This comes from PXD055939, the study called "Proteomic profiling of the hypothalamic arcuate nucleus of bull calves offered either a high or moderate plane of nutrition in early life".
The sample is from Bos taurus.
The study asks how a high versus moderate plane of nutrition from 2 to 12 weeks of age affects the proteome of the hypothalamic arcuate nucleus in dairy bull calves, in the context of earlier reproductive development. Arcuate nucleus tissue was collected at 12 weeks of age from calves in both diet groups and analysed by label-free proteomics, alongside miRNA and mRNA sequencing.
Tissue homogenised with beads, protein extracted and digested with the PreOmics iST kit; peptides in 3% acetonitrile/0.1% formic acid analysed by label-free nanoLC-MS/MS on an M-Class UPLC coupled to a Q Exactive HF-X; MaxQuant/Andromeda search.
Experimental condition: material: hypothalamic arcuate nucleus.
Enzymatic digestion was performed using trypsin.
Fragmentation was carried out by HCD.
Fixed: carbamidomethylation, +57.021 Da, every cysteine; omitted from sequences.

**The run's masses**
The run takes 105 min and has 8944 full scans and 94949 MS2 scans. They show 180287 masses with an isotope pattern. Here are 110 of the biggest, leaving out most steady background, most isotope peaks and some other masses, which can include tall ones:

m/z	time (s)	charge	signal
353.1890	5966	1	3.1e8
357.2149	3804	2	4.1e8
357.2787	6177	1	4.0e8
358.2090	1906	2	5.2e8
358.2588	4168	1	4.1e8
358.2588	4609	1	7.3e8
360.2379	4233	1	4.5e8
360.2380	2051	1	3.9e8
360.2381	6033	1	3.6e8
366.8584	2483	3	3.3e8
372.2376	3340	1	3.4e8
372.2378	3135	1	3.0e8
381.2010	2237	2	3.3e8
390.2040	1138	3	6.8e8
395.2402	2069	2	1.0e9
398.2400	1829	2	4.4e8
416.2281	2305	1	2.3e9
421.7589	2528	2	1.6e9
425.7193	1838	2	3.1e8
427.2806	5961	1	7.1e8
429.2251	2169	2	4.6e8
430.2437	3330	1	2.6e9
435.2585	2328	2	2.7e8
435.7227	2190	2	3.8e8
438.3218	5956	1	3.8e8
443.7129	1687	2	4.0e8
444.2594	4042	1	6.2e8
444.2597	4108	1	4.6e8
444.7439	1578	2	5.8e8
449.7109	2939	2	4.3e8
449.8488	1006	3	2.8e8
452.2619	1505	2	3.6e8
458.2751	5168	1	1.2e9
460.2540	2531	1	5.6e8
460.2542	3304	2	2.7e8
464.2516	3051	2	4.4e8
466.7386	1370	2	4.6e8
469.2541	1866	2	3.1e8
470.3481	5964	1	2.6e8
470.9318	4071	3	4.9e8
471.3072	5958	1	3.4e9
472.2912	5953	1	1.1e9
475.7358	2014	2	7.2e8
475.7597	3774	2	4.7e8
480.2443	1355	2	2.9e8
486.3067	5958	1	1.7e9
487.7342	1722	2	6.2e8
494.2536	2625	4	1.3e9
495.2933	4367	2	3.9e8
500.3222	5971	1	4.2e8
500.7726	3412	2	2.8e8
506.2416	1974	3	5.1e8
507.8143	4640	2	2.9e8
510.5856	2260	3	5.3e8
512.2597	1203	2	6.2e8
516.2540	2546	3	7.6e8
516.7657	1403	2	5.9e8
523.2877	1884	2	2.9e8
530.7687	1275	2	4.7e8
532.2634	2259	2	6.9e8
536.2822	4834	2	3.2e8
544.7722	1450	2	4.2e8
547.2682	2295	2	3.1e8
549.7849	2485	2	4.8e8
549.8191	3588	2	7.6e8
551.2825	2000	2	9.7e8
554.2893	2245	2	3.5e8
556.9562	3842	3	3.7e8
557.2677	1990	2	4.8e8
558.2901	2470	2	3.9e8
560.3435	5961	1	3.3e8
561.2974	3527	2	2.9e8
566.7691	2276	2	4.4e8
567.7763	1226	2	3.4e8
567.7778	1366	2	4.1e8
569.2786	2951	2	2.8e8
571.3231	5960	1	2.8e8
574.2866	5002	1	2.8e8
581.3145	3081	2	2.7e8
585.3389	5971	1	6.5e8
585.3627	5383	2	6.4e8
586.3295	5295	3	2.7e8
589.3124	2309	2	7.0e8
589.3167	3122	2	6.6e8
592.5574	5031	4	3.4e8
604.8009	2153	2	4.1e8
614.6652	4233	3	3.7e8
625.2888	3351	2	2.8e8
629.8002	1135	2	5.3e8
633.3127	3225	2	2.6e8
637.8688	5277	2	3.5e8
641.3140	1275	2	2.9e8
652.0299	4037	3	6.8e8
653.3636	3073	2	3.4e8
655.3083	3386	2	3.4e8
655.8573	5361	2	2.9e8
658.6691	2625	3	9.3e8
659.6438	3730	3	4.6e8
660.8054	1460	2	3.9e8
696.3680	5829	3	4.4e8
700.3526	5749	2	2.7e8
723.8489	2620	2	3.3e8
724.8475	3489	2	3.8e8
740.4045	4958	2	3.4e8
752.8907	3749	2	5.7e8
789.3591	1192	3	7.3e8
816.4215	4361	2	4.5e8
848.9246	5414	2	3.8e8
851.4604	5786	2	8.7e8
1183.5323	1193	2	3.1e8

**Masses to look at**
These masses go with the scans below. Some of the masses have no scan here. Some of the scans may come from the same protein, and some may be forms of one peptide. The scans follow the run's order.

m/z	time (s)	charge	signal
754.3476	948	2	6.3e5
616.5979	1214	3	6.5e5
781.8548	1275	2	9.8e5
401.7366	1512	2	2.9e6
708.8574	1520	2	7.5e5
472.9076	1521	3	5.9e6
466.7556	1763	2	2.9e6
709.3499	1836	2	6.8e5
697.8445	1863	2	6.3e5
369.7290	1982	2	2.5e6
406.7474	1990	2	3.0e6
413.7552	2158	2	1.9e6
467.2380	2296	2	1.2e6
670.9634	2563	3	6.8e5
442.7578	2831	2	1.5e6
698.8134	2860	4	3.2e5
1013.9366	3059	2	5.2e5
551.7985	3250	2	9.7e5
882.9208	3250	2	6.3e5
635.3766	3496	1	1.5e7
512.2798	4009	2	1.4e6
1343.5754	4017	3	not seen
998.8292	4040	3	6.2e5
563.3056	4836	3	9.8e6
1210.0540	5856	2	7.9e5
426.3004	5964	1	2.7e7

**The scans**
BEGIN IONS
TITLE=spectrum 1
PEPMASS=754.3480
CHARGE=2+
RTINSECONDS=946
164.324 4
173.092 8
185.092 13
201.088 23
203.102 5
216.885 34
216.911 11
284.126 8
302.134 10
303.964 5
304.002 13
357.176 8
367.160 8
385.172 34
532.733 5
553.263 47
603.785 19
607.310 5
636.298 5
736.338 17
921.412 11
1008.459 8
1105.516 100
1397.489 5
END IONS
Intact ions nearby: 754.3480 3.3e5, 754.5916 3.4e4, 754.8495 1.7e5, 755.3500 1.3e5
Match: AETTPSGQEGTSSAGK [high, 90%]
From: G protein regulated inducer of neurite outgrowth 1 (GPRIN1, F1N748)
Ion assignments: y7 (607.310), y8 (736.338), y11 (1008.459), y12 (1105.516), y12 2+ (553.263), y13 2+ (603.785), b2 (201.088), b3 (302.134), b3-H2O (284.126), b4-H2O (385.172), a2 (173.092), int(PS) (185.092), int(TT) (203.102)

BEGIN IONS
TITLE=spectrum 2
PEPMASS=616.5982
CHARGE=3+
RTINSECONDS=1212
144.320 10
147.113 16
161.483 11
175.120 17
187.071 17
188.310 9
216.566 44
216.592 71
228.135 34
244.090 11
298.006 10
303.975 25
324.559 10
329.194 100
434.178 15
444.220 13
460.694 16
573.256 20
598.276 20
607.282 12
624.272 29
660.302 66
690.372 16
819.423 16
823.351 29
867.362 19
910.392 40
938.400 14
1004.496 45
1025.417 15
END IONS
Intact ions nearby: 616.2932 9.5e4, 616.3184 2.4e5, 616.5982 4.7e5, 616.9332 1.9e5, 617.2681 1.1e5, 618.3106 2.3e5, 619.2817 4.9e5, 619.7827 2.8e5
Match: HSSPSGAGEGASYSEDPGR [very high, 99%]
From: G protein regulated inducer of neurite outgrowth 1 (GPRIN1, F1N748)
Ion assignments: y1 (175.120), y3 (329.194), y4 (444.220), y5 (573.256), y6 (660.302), y7 (823.351), y8 (910.392), b7 (624.272), b10 (867.362), b10 2+ (434.178), b11 (938.400), b12 (1025.417), b11-H2O 2+ (460.694), int(GE) (187.071)

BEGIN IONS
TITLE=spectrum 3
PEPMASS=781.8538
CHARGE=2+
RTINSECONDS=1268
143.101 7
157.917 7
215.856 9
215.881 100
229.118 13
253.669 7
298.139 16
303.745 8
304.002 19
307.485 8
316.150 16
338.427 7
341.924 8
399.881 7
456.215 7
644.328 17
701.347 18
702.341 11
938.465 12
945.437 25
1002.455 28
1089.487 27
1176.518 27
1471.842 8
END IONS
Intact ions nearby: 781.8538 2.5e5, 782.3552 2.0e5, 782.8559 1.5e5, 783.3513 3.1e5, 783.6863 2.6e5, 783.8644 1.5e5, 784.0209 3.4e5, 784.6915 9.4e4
Match: IDSASSGPM[Oxidation]GPPSSEK [very high, 99%]
From: G protein regulated inducer of neurite outgrowth 1 (GPRIN1, F1N748)
Ion assignments: y6 (644.328), y7 (701.347), y9 (945.437), y10 (1002.455), y11 (1089.487), y12 (1176.518), b2 (229.118), b3 (316.150), b3-H2O (298.139)

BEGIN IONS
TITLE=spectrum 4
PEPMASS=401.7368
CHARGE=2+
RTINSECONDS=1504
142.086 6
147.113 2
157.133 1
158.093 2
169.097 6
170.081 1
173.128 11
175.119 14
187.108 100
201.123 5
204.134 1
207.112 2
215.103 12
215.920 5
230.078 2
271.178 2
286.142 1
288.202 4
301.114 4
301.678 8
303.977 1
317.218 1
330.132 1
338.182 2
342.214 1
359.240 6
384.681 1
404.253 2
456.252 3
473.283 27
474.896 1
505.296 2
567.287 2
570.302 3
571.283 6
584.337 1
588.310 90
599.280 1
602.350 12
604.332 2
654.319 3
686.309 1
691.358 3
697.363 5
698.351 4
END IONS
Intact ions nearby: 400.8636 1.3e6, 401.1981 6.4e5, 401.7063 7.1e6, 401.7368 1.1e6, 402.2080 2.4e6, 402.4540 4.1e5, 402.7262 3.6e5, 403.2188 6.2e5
Match: VTPTSLGK [very high, 99%]
From: G protein regulated inducer of neurite outgrowth 1 (GPRIN1, F1N748)
Ion assignments: y1 (147.113), y2 (204.134), y3 (317.218), y4 (404.253), y5 (505.296), y6 (602.350), y6 2+ (301.678), b2 (201.123), y2-NH3 (187.108), y6-H2O (584.337), a2 (173.128), int(PTS) (286.142)

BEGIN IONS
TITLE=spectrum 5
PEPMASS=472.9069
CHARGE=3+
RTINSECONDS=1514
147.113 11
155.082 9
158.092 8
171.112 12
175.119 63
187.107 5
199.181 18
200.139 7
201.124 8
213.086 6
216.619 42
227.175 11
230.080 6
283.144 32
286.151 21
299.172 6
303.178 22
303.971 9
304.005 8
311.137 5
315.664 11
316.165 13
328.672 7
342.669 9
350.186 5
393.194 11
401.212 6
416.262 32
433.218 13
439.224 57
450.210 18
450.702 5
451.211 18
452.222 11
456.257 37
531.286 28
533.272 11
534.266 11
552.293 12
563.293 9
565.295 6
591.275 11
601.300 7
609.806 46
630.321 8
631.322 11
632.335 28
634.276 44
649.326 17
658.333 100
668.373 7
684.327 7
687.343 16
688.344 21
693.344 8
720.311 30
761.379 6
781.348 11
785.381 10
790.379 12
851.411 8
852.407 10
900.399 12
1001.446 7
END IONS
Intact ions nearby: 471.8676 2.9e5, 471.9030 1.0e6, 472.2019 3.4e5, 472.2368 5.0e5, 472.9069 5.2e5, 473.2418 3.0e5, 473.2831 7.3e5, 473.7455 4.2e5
Match: TPDRVSETDIQR [very high, 99%]
From: Neuroendocrine protein 7B2 (SCG5, Q2HJG0)
Ion assignments: y1 (175.119), y2 (303.178), y3 (416.262), y4 (531.286), y5 (632.335), y6 (761.379), y9 2+ (552.293), y10 2+ (609.806), y11 2+ (658.333), y11 3+ (439.224), b6 2+ (328.672), b7 (785.381), b7 2+ (393.194), b9 (1001.446), y1-NH3 (158.092), y2-NH3 (286.151), y10-NH3 2+ (601.300), y11-H2O 2+ (649.326), b4-H2O (452.222), a2 (171.112), int(VS) (187.107), int(PD) (213.086), int(PDRVSE) (684.327)

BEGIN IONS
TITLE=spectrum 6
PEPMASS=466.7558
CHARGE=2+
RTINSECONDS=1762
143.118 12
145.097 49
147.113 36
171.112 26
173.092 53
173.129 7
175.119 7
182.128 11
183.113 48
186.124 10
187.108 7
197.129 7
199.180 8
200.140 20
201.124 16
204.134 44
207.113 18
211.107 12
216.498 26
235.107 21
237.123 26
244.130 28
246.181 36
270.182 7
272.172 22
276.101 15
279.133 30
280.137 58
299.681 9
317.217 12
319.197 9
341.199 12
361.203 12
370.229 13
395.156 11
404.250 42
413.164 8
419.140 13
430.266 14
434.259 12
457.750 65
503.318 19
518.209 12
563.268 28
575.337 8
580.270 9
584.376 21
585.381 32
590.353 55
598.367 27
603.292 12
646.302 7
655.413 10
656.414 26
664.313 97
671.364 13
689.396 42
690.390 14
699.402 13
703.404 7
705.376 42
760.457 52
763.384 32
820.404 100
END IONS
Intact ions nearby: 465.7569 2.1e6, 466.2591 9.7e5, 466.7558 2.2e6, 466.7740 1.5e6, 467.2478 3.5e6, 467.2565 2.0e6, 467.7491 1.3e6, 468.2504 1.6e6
Match: QVDSVSIGK [very high, 99%]
From: G protein regulated inducer of neurite outgrowth 1 (GPRIN1, F1N748)
Ion assignments: y1 (147.113), y2 (204.134), y3 (317.217), y4 (404.250), y5 (503.318), y6 (590.353), y7 (705.376), y2-H2O (186.124), y2-NH3 (187.108), b2-NH3 (211.107), b4-NH3 (413.164), a2 (200.140), prec-H2O 2+ (457.750)

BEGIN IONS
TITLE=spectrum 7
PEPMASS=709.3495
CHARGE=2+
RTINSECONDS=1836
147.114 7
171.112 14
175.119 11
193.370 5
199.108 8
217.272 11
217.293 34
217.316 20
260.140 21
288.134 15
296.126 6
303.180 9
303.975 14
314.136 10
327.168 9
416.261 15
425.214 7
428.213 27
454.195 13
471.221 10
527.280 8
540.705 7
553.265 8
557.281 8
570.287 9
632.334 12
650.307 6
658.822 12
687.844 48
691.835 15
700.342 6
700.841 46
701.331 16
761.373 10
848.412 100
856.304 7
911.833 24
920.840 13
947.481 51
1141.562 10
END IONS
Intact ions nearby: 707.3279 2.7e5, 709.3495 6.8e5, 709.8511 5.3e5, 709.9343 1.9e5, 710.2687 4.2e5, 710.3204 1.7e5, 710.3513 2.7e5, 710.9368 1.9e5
Against scan 5, this peptide measures about 0.99 Da heavier. Recurring here: scan 5's y1, y2, y3, y5 and y6. Shifted by that mass, divided by the ion's charge: scan 5's y11 2+ to 658.822.
Match: TPDR[Deamidated]VSETDIQR [high, 90%]
From: Neuroendocrine protein 7B2 (SCG5, Q2HJG0)
Ion assignments: y1 (175.119), y2 (303.180), y3 (416.261), y5 (632.334), y6 (761.373), y7 (848.412), y8 (947.481), y11 2+ (658.822), b2 (199.108), b3 (314.136), b4 (471.221), b5 (570.287), y11-NH3 2+ (650.307), b3-H2O (296.126), b4-NH3 (454.195), b5-NH3 (553.265), a2 (171.112), prec-H2O 2+ (700.342), prec-NH3 2+ (700.841)

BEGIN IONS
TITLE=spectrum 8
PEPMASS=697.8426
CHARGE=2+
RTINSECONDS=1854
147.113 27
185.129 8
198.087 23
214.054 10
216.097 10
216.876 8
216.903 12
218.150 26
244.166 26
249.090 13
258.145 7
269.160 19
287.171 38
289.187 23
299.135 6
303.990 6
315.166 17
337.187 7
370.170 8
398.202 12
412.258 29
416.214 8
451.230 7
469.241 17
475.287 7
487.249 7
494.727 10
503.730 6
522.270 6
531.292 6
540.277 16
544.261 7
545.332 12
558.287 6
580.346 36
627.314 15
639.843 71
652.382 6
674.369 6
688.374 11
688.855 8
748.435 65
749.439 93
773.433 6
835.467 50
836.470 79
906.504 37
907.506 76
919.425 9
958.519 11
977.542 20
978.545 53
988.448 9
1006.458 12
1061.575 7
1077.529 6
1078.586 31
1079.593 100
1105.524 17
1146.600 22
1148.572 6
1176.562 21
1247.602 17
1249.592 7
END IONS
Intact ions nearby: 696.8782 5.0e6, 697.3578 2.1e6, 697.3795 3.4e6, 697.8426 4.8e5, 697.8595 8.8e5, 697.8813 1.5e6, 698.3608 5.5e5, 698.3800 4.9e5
Match: TM[Oxidation]STGQVEPTSLK [high, 90%]
From: G protein regulated inducer of neurite outgrowth 1 (GPRIN1, F1N748)
Ion assignments: y1 (147.113), y5 (545.332), y6 (674.369), y7 (773.433), y9 (958.519), y11 (1146.600), b2 (249.090)

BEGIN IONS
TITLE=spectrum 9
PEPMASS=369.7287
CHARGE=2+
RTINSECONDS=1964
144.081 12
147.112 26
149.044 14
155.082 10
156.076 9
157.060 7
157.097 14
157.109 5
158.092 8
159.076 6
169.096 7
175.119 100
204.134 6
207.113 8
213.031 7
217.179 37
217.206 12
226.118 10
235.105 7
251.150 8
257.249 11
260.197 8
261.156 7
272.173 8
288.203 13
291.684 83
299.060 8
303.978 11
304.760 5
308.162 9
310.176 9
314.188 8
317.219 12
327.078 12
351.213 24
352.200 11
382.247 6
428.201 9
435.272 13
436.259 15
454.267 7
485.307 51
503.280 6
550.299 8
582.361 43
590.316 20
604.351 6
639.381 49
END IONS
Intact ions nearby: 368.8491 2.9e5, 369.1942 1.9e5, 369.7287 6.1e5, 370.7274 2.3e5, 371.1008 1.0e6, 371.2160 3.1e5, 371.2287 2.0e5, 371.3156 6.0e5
Match: VGPPALGK [very high, 99%]
From: G protein regulated inducer of neurite outgrowth 1 (GPRIN1, F1N748)
Ion assignments: y1 (147.112), y2 (204.134), y3 (317.219), y5 (485.307), y6 (582.361), y6 2+ (291.684), y7 (639.381), b2 (157.097)

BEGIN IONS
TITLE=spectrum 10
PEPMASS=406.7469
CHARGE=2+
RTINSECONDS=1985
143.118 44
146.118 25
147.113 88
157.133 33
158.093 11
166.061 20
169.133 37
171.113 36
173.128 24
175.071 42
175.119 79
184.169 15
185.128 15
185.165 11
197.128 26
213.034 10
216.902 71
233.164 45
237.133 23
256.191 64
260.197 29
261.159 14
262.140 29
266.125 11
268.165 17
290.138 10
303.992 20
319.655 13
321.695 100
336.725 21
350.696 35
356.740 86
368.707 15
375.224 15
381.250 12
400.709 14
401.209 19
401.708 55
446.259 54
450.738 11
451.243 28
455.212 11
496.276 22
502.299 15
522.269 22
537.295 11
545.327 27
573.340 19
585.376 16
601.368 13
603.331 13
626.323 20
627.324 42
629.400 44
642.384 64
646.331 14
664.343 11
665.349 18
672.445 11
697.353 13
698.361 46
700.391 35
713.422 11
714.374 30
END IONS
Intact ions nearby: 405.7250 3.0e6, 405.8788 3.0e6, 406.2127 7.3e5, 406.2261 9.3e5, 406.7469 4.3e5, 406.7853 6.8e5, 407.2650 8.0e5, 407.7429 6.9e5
Match: VAPVALDK [very high, 99%]
From: G protein regulated inducer of neurite outgrowth 1 (GPRIN1, F1N748)
Ion assignments: y1 (147.113), y2 (262.140), y3 (375.224), y4 (446.259), y5 (545.327), y6 (642.384), y6 2+ (321.695), y7 (713.422), b2 (171.113), b3 (268.165), a2 (143.118), int(PVAL) (381.250), int(PVALD) (496.276)

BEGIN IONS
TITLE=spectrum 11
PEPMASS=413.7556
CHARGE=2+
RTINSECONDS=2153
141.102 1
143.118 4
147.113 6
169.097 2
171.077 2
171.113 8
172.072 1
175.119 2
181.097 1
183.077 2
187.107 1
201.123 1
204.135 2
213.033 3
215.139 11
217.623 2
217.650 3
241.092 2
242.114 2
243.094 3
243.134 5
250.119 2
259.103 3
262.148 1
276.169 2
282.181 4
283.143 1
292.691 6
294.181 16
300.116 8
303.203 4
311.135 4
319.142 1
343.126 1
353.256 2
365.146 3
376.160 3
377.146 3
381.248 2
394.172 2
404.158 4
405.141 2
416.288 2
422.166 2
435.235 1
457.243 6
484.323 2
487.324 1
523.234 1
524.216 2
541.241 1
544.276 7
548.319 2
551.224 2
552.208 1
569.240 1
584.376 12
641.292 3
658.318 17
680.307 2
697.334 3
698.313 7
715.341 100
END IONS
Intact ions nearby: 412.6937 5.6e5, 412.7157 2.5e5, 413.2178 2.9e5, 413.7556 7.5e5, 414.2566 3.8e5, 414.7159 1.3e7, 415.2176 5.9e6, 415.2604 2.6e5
Match: IEPAIVGK [very high, 99%]
From: G protein regulated inducer of neurite outgrowth 1 (GPRIN1, F1N748)
Ion assignments: y1 (147.113), y2 (204.135), y3 (303.203), y4 (416.288), y5 (487.324), y6 (584.376), y6 2+ (292.691), b2 (243.134), y2-NH3 (187.107), a2 (215.139)
Probable second peptide in the scan: IGNSYFK, 2+, precursor 414.72. Ions: b2 (171.113), y2 (294.181), y3 (457.243), y4 (544.276), y5 (658.318), y6 (715.341)

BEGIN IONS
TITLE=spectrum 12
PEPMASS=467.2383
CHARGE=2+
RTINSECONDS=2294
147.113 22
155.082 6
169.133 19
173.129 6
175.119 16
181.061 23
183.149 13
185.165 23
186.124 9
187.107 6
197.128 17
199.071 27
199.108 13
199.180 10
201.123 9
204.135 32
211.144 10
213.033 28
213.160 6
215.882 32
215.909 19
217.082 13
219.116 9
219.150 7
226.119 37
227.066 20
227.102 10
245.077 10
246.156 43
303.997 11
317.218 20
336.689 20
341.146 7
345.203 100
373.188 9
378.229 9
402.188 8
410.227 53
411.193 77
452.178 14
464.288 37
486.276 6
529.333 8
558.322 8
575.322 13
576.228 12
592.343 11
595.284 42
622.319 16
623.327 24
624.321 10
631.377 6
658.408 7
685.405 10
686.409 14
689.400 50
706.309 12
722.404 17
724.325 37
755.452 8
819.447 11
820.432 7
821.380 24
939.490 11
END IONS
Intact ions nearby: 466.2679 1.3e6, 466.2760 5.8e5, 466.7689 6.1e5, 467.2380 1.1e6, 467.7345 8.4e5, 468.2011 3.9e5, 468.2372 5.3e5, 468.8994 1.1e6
Match: EDPQFLGK [very high, 99%]
From: G protein regulated inducer of neurite outgrowth 1 (GPRIN1, F1N748)
Ion assignments: y1 (147.113), y2 (204.135), y3 (317.218), y4 (464.288), y5 (592.343), y6 (689.400), y6 2+ (345.203), b2 (245.077), y2-H2O (186.124), y2-NH3 (187.107), y5-NH3 (575.322), y6-NH3 2+ (336.689), b2-H2O (227.066), b4-H2O (452.178), a2 (217.082), int(DPQ) (341.146), int(PQF) (373.188)

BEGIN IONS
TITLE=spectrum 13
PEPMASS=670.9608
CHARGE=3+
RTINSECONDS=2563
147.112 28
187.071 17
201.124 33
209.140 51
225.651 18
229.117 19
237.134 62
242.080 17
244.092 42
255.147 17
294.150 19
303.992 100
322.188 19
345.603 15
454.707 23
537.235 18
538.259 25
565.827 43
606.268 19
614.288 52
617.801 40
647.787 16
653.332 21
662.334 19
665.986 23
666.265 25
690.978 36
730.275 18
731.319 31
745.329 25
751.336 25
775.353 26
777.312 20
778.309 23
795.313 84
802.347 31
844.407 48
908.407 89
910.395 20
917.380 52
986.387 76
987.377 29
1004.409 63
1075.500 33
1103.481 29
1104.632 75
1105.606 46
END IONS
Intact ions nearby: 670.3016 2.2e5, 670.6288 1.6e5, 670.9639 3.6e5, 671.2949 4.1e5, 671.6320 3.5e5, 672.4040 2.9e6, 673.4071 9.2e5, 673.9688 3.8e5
Match: NRDVEMGN[Deamidated]SVIEENEM[Oxidation]K [very high, 99%]
From: Excitatory amino acid transporter 1 (SLC1A3, P46411)
Ion assignments: y1 (147.112), y2 (294.150), y4 (537.235), y5 (666.265), y6 (795.313), y7 (908.407), y7 2+ (454.707), b5 (614.288), b6 (745.329), b7 (802.347), b8 (917.380), b9 (1004.409), b10 (1103.481), y6-CH4SO (731.319), y6-H2O (777.312), y7-CH4SO (844.407), b9-H2O (986.387), b9-NH3 (987.377)

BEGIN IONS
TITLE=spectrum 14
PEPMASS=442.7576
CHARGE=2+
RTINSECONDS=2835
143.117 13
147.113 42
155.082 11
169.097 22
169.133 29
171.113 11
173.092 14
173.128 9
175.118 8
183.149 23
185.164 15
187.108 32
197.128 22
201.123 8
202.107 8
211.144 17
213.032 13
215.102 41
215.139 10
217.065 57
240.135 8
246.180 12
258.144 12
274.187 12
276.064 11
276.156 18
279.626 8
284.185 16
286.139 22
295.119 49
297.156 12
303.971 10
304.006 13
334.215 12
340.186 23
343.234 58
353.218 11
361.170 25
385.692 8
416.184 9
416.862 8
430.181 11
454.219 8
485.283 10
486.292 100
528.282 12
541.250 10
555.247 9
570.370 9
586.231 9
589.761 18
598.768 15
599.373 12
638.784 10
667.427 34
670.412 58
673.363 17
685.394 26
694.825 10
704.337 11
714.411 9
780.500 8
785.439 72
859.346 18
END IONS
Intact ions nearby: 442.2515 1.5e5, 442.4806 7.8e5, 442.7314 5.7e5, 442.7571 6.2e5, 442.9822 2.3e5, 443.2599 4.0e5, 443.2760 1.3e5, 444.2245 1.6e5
Match: VDALPLEK [very high, 99%]
From: G protein regulated inducer of neurite outgrowth 1 (GPRIN1, F1N748)
Ion assignments: y1 (147.113), y2 (276.156), y4 (486.292), y5 (599.373), y6 (670.412), y7 (785.439), b2 (215.102), b3 (286.139), a2 (187.108), a3 (258.144), int(PLE) (340.186)

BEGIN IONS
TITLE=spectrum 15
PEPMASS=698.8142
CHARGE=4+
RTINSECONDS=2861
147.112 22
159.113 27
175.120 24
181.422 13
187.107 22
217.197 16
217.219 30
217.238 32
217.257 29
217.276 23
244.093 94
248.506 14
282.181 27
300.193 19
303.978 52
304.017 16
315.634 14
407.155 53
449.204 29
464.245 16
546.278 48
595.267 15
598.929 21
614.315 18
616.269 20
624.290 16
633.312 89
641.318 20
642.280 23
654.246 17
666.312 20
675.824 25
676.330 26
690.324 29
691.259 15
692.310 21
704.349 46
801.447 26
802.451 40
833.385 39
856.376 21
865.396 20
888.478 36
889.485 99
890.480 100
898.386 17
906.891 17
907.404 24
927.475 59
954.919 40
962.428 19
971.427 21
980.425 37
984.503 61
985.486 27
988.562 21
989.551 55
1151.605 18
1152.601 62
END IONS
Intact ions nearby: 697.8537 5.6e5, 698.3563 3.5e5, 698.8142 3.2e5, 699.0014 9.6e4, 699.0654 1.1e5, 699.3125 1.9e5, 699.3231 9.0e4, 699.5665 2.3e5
Match: WENSHPDEVHVASGPSTEEASGWQR [high, 90%]
From: Small integral membrane protein 1 (SMIM1, G3N2Z1)
Ion assignments: y1 (175.120), y4 (546.278), y5 (633.312), y6 (704.349), y7 (833.385), y8 (962.428), y11 2+ (624.290), b10 2+ (616.269), b16 2+ (865.396), b18 2+ (980.425), b12-H2O 2+ (692.310), b16-H2O 2+ (856.376), b17-H2O 2+ (906.891), b17-NH3 2+ (907.404), b18-H2O 2+ (971.427)

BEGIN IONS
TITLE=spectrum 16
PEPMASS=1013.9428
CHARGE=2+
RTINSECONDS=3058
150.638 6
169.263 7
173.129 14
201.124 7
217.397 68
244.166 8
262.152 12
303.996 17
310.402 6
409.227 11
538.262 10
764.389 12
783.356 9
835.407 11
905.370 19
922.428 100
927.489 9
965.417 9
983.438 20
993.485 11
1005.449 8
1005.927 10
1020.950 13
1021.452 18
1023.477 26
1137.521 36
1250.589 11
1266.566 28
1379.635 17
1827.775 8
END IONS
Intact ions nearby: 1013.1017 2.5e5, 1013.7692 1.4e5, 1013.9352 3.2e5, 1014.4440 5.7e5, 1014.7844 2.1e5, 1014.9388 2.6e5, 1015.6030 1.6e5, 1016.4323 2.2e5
Match: TVDDGCLENTPDTAEFSR [high, 90%]
From: a variant or close relative of Neuroendocrine protein 7B2 (SCG5, Q2HJG0)
Ion assignments: y2 (262.152), y4 (538.262), y8 (922.428), y9 (1023.477), y10 (1137.521), y11 (1266.566), y12 (1379.635), b2 (201.124), y16-NH3 2+ (905.370), a2 (173.129)

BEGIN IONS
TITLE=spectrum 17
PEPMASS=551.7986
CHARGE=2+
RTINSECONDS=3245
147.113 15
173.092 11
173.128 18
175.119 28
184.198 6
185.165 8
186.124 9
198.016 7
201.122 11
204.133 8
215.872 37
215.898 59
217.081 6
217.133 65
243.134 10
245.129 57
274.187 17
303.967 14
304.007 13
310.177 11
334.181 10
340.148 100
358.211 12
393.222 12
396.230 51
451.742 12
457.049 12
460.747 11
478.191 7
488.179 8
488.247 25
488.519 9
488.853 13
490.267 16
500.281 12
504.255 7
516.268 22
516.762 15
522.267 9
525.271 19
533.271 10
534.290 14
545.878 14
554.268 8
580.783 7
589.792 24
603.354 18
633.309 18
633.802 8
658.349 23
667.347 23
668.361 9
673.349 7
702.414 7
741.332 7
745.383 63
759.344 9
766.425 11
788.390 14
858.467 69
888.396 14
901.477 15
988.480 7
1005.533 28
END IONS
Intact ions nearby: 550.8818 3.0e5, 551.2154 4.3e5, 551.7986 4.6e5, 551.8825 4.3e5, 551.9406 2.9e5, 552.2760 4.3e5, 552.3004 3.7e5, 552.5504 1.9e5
Match: PFLSSAPEVR [very high, 99%]
From: Protein phosphatase, Mg2+/Mn2+ dependent 1H (PPM1H, A0AAA9S2T2)
Ion assignments: y1 (175.119), y2 (274.187), y4 (500.281), y6 (658.349), y7 (745.383), y8 (858.467), y9 (1005.533), b2 (245.129), b3 (358.211), a2 (217.133)

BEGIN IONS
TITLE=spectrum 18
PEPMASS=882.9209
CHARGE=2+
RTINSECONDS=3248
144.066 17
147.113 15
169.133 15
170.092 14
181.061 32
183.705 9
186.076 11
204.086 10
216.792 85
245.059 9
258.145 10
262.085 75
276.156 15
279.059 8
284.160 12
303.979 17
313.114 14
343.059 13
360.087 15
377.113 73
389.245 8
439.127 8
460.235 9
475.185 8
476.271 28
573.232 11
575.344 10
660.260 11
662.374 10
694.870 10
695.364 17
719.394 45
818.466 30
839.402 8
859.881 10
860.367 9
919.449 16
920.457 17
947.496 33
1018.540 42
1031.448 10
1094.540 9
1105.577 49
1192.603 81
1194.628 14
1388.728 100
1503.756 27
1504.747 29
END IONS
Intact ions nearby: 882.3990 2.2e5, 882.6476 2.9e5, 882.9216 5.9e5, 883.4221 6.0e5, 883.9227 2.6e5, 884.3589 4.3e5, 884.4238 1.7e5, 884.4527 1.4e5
Match: NM[Oxidation]DPVSSAEVGSVSLEK [very high, 99%]
From: G protein regulated inducer of neurite outgrowth 1 (GPRIN1, F1N748)
Ion assignments: y1 (147.113), y2 (276.156), y3 (389.245), y4 (476.271), y5 (575.344), y6 (662.374), y7 (719.394), y8 (818.466), y9 (947.496), y10 (1018.540), y11 (1105.577), y12 (1192.603), y14 (1388.728), y14 2+ (694.870), y15 (1503.756), b2 (262.085), b3 (377.113), b5 (573.232), b6 (660.260), y2-H2O (258.145), b2-NH3 (245.059), b3-CH4SO (313.114), b3-NH3 (360.087), int(PVS) (284.160), y15 isotope (1504.747)

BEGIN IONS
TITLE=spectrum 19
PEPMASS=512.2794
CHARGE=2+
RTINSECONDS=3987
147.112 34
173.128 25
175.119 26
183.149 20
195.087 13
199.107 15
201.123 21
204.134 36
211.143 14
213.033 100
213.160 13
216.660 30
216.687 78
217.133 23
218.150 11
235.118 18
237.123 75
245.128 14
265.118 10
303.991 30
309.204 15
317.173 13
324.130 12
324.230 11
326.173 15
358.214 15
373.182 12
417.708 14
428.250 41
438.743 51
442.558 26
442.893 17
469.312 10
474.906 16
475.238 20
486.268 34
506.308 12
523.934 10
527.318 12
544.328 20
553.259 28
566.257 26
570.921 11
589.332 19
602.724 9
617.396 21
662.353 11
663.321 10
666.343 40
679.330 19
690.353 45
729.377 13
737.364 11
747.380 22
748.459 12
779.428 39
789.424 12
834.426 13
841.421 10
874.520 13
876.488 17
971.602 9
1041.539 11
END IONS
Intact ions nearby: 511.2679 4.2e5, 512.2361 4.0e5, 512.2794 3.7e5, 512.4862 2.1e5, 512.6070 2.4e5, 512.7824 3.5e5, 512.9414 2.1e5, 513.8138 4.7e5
Match: FPLIYGEGK [very high, 99%]
From: Protein phosphatase, Mg2+/Mn2+ dependent 1H (PPM1H, A0AAA9S2T2)
Ion assignments: y1 (147.112), y2 (204.134), y5 (553.259), y6 (666.343), y7 (779.428), y8 (876.488), y8 2+ (438.743), b2 (245.128), b3 (358.214), a2 (217.133), int(PLI) (324.230)
Probable second peptide in the scan: RTDIFGVEETAIGK, 3+, precursor 512.61. Ions: b3 (373.182), b4 (486.268), b6 (690.353), b7 (789.424)

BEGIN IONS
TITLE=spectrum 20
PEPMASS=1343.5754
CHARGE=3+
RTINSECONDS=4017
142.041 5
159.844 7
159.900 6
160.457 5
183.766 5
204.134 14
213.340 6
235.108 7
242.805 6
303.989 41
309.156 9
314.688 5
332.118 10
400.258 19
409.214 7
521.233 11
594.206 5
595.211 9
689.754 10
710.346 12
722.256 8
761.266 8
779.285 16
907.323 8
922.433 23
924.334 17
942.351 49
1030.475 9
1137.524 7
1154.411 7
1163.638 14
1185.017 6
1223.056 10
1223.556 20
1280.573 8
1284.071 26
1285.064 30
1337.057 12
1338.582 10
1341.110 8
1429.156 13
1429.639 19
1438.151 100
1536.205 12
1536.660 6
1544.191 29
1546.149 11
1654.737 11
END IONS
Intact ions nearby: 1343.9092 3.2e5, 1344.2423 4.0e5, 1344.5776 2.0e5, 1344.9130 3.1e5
Match: DFSEDQGYPDPPN[Deamidated]PCPVGKTDDGCLENTPDTAEFSR [very low, 35%]; alternatively DFSEDQGYPDPPNPCPVGKTDDGCLENTPDTAEFSR selected as M+1 [very low, 30%]; alternatively DFSEDQGYPDPPNPCPVGKTDDGCLEN[Deamidated]TPDTAEFSR [very low, 25%]
From: Neuroendocrine protein 7B2 (SCG5, Q2HJG0)
Ion assignments (first sequence): y3 (409.214), y6 (710.346), y8 (922.433), y10 (1137.524), y26 2+ (1438.151), y28 2+ (1544.191), b5 (594.206), b6 (722.256), b7 (779.285), b8 (942.351), b10 (1154.411), y4-NH3 (521.233), y26-NH3 2+ (1429.639), b3-H2O (332.118), b7-H2O (761.266), b8-H2O (924.334), a2 (235.108)

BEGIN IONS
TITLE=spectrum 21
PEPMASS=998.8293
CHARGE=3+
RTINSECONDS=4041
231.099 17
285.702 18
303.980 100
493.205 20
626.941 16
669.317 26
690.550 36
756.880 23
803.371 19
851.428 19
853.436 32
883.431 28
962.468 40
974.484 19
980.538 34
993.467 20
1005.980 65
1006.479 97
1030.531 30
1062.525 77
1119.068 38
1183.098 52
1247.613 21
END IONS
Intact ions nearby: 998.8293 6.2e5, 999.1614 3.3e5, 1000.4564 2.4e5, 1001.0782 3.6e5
Match: ETLGTQGALISGTPETTFSGRPEPVSSM[Oxidation]K [high, 90%]
From: G protein regulated inducer of neurite outgrowth 1 (GPRIN1, F1N748)
Ion assignments: y16 2+ (883.431), y18 2+ (962.468), y19 2+ (1005.980), y20 2+ (1062.525), y21 2+ (1119.068), y23 2+ (1183.098), b2 (231.099), y16-CH4SO 2+ (851.428), y20-CH4SO 2+ (1030.531), y19 2+ isotope (1006.479)

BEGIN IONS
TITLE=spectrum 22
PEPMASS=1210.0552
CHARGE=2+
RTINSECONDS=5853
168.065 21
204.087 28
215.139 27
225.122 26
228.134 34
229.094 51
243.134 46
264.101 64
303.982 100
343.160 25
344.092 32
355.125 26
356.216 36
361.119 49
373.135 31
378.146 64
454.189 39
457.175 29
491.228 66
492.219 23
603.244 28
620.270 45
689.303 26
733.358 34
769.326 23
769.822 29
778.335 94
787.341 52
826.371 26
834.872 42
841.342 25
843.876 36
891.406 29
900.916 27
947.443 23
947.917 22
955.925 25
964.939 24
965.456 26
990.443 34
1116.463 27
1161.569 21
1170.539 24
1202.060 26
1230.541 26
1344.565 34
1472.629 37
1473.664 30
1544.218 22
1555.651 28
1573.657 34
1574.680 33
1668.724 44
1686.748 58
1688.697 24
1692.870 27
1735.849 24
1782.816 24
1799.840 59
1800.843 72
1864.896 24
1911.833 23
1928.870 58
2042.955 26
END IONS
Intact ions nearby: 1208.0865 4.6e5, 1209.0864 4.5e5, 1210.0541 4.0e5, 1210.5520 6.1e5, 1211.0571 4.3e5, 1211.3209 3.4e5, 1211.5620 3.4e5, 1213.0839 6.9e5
Match: EENLSMHQM[Oxidation]LDQTLLELNNM [high, 95%]; alternatively EENLSM[Oxidation]HQMLDQTLLELNNM [very low, 5%]
From: Tropomyosin alpha-4 chain (TPM1, A0A3Q1N0N4)
Ion assignments (first sequence): y2 (264.101), y3 (378.146), y4 (491.228), y5 (620.270), y6 (733.358), b3 (373.135), b7 (841.342), b9 (1116.463), b11 (1344.565), b12 (1472.629), b13 (1573.657), b13 2+ (787.341), b14 (1686.748), b14 2+ (843.876), b15 (1799.840), b16 (1928.870), b16 2+ (964.939), y3-NH3 (361.119), y5-NH3 (603.244), b3-H2O (355.125), b13-H2O (1555.651), b13-H2O 2+ (778.335), b14-H2O (1668.724), b14-H2O 2+ (834.872), b15-NH3 (1782.816), b15-H2O 2+ (891.406), b16-NH3 (1911.833), b16-H2O 2+ (955.925), int(TL) (215.139), int(LE-H2O) (225.122), int(NL) (228.134), int(NN) (229.094), int(LE) (243.134), int(LLE) (356.216), b15 isotope (1800.843)

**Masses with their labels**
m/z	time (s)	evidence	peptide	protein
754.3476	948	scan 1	AETTPSGQEGTSSAGK	GPRIN1
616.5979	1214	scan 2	HSSPSGAGEGASYSEDPGR	GPRIN1
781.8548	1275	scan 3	IDSASSGPM[Oxidation]GPPSSEK	GPRIN1
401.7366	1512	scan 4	VTPTSLGK	GPRIN1
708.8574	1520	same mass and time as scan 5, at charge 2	TPDRVSETDIQR	SCG5
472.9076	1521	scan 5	TPDRVSETDIQR	SCG5
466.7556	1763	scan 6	QVDSVSIGK	GPRIN1
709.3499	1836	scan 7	TPDR[Deamidated]VSETDIQR	SCG5
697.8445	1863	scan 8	TM[Oxidation]STGQVEPTSLK	GPRIN1
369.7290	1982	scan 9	VGPPALGK	GPRIN1
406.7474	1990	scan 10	VAPVALDK	GPRIN1
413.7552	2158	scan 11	IEPAIVGK	GPRIN1
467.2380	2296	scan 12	EDPQFLGK	GPRIN1
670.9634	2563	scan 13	NRDVEMGN[Deamidated]SVIEENEM[Oxidation]K	SLC1A3
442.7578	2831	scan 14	VDALPLEK	GPRIN1
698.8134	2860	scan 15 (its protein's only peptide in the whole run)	WENSHPDEVHVASGPSTEEASGWQR	SMIM1 (rests on one peptide)
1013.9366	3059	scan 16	TVDDGCLENTPDTAEFSR	a variant or close relative of SCG5
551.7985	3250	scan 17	PFLSSAPEVR	PPM1H
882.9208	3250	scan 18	NM[Oxidation]DPVSSAEVGSVSLEK	GPRIN1
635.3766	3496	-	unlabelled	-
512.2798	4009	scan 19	FPLIYGEGK	PPM1H
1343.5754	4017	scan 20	DFSEDQGYPDPPN[Deamidated]PCPVGKTDDGCLENTPDTAEFSR (uncertain)	SCG5
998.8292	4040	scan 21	ETLGTQGALISGTPETTFSGRPEPVSSM[Oxidation]K	GPRIN1
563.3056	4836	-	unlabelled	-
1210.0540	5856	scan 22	EENLSMHQM[Oxidation]LDQTLLELNNM (site uncertain)	TPM1
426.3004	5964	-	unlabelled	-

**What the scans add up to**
- Scans 1, 2, 3, 4, 6, 8, 9, 10, 11, 12, 14, 18 and 21: 13 peptides of G protein regulated inducer of neurite outgrowth 1 (GPRIN1, F1N748). These scans cover residues 71-89, 108-136, 160-168, 185-192, 342-349, 368-397, 462-477, 502-509, 542-549, 566-573, 598-613 and 645-652 of its 963 residues.
- Scans 5, 7, 16 and 20: 3 peptides of Neuroendocrine protein 7B2 (SCG5, Q2HJG0) or of its close relatives.
- Scans 17 and 19: 2 peptides of Protein phosphatase, Mg2+/Mn2+ dependent 1H (PPM1H, A0AAA9S2T2). These scans cover residues 407-415 and 445-454 of its 551 residues.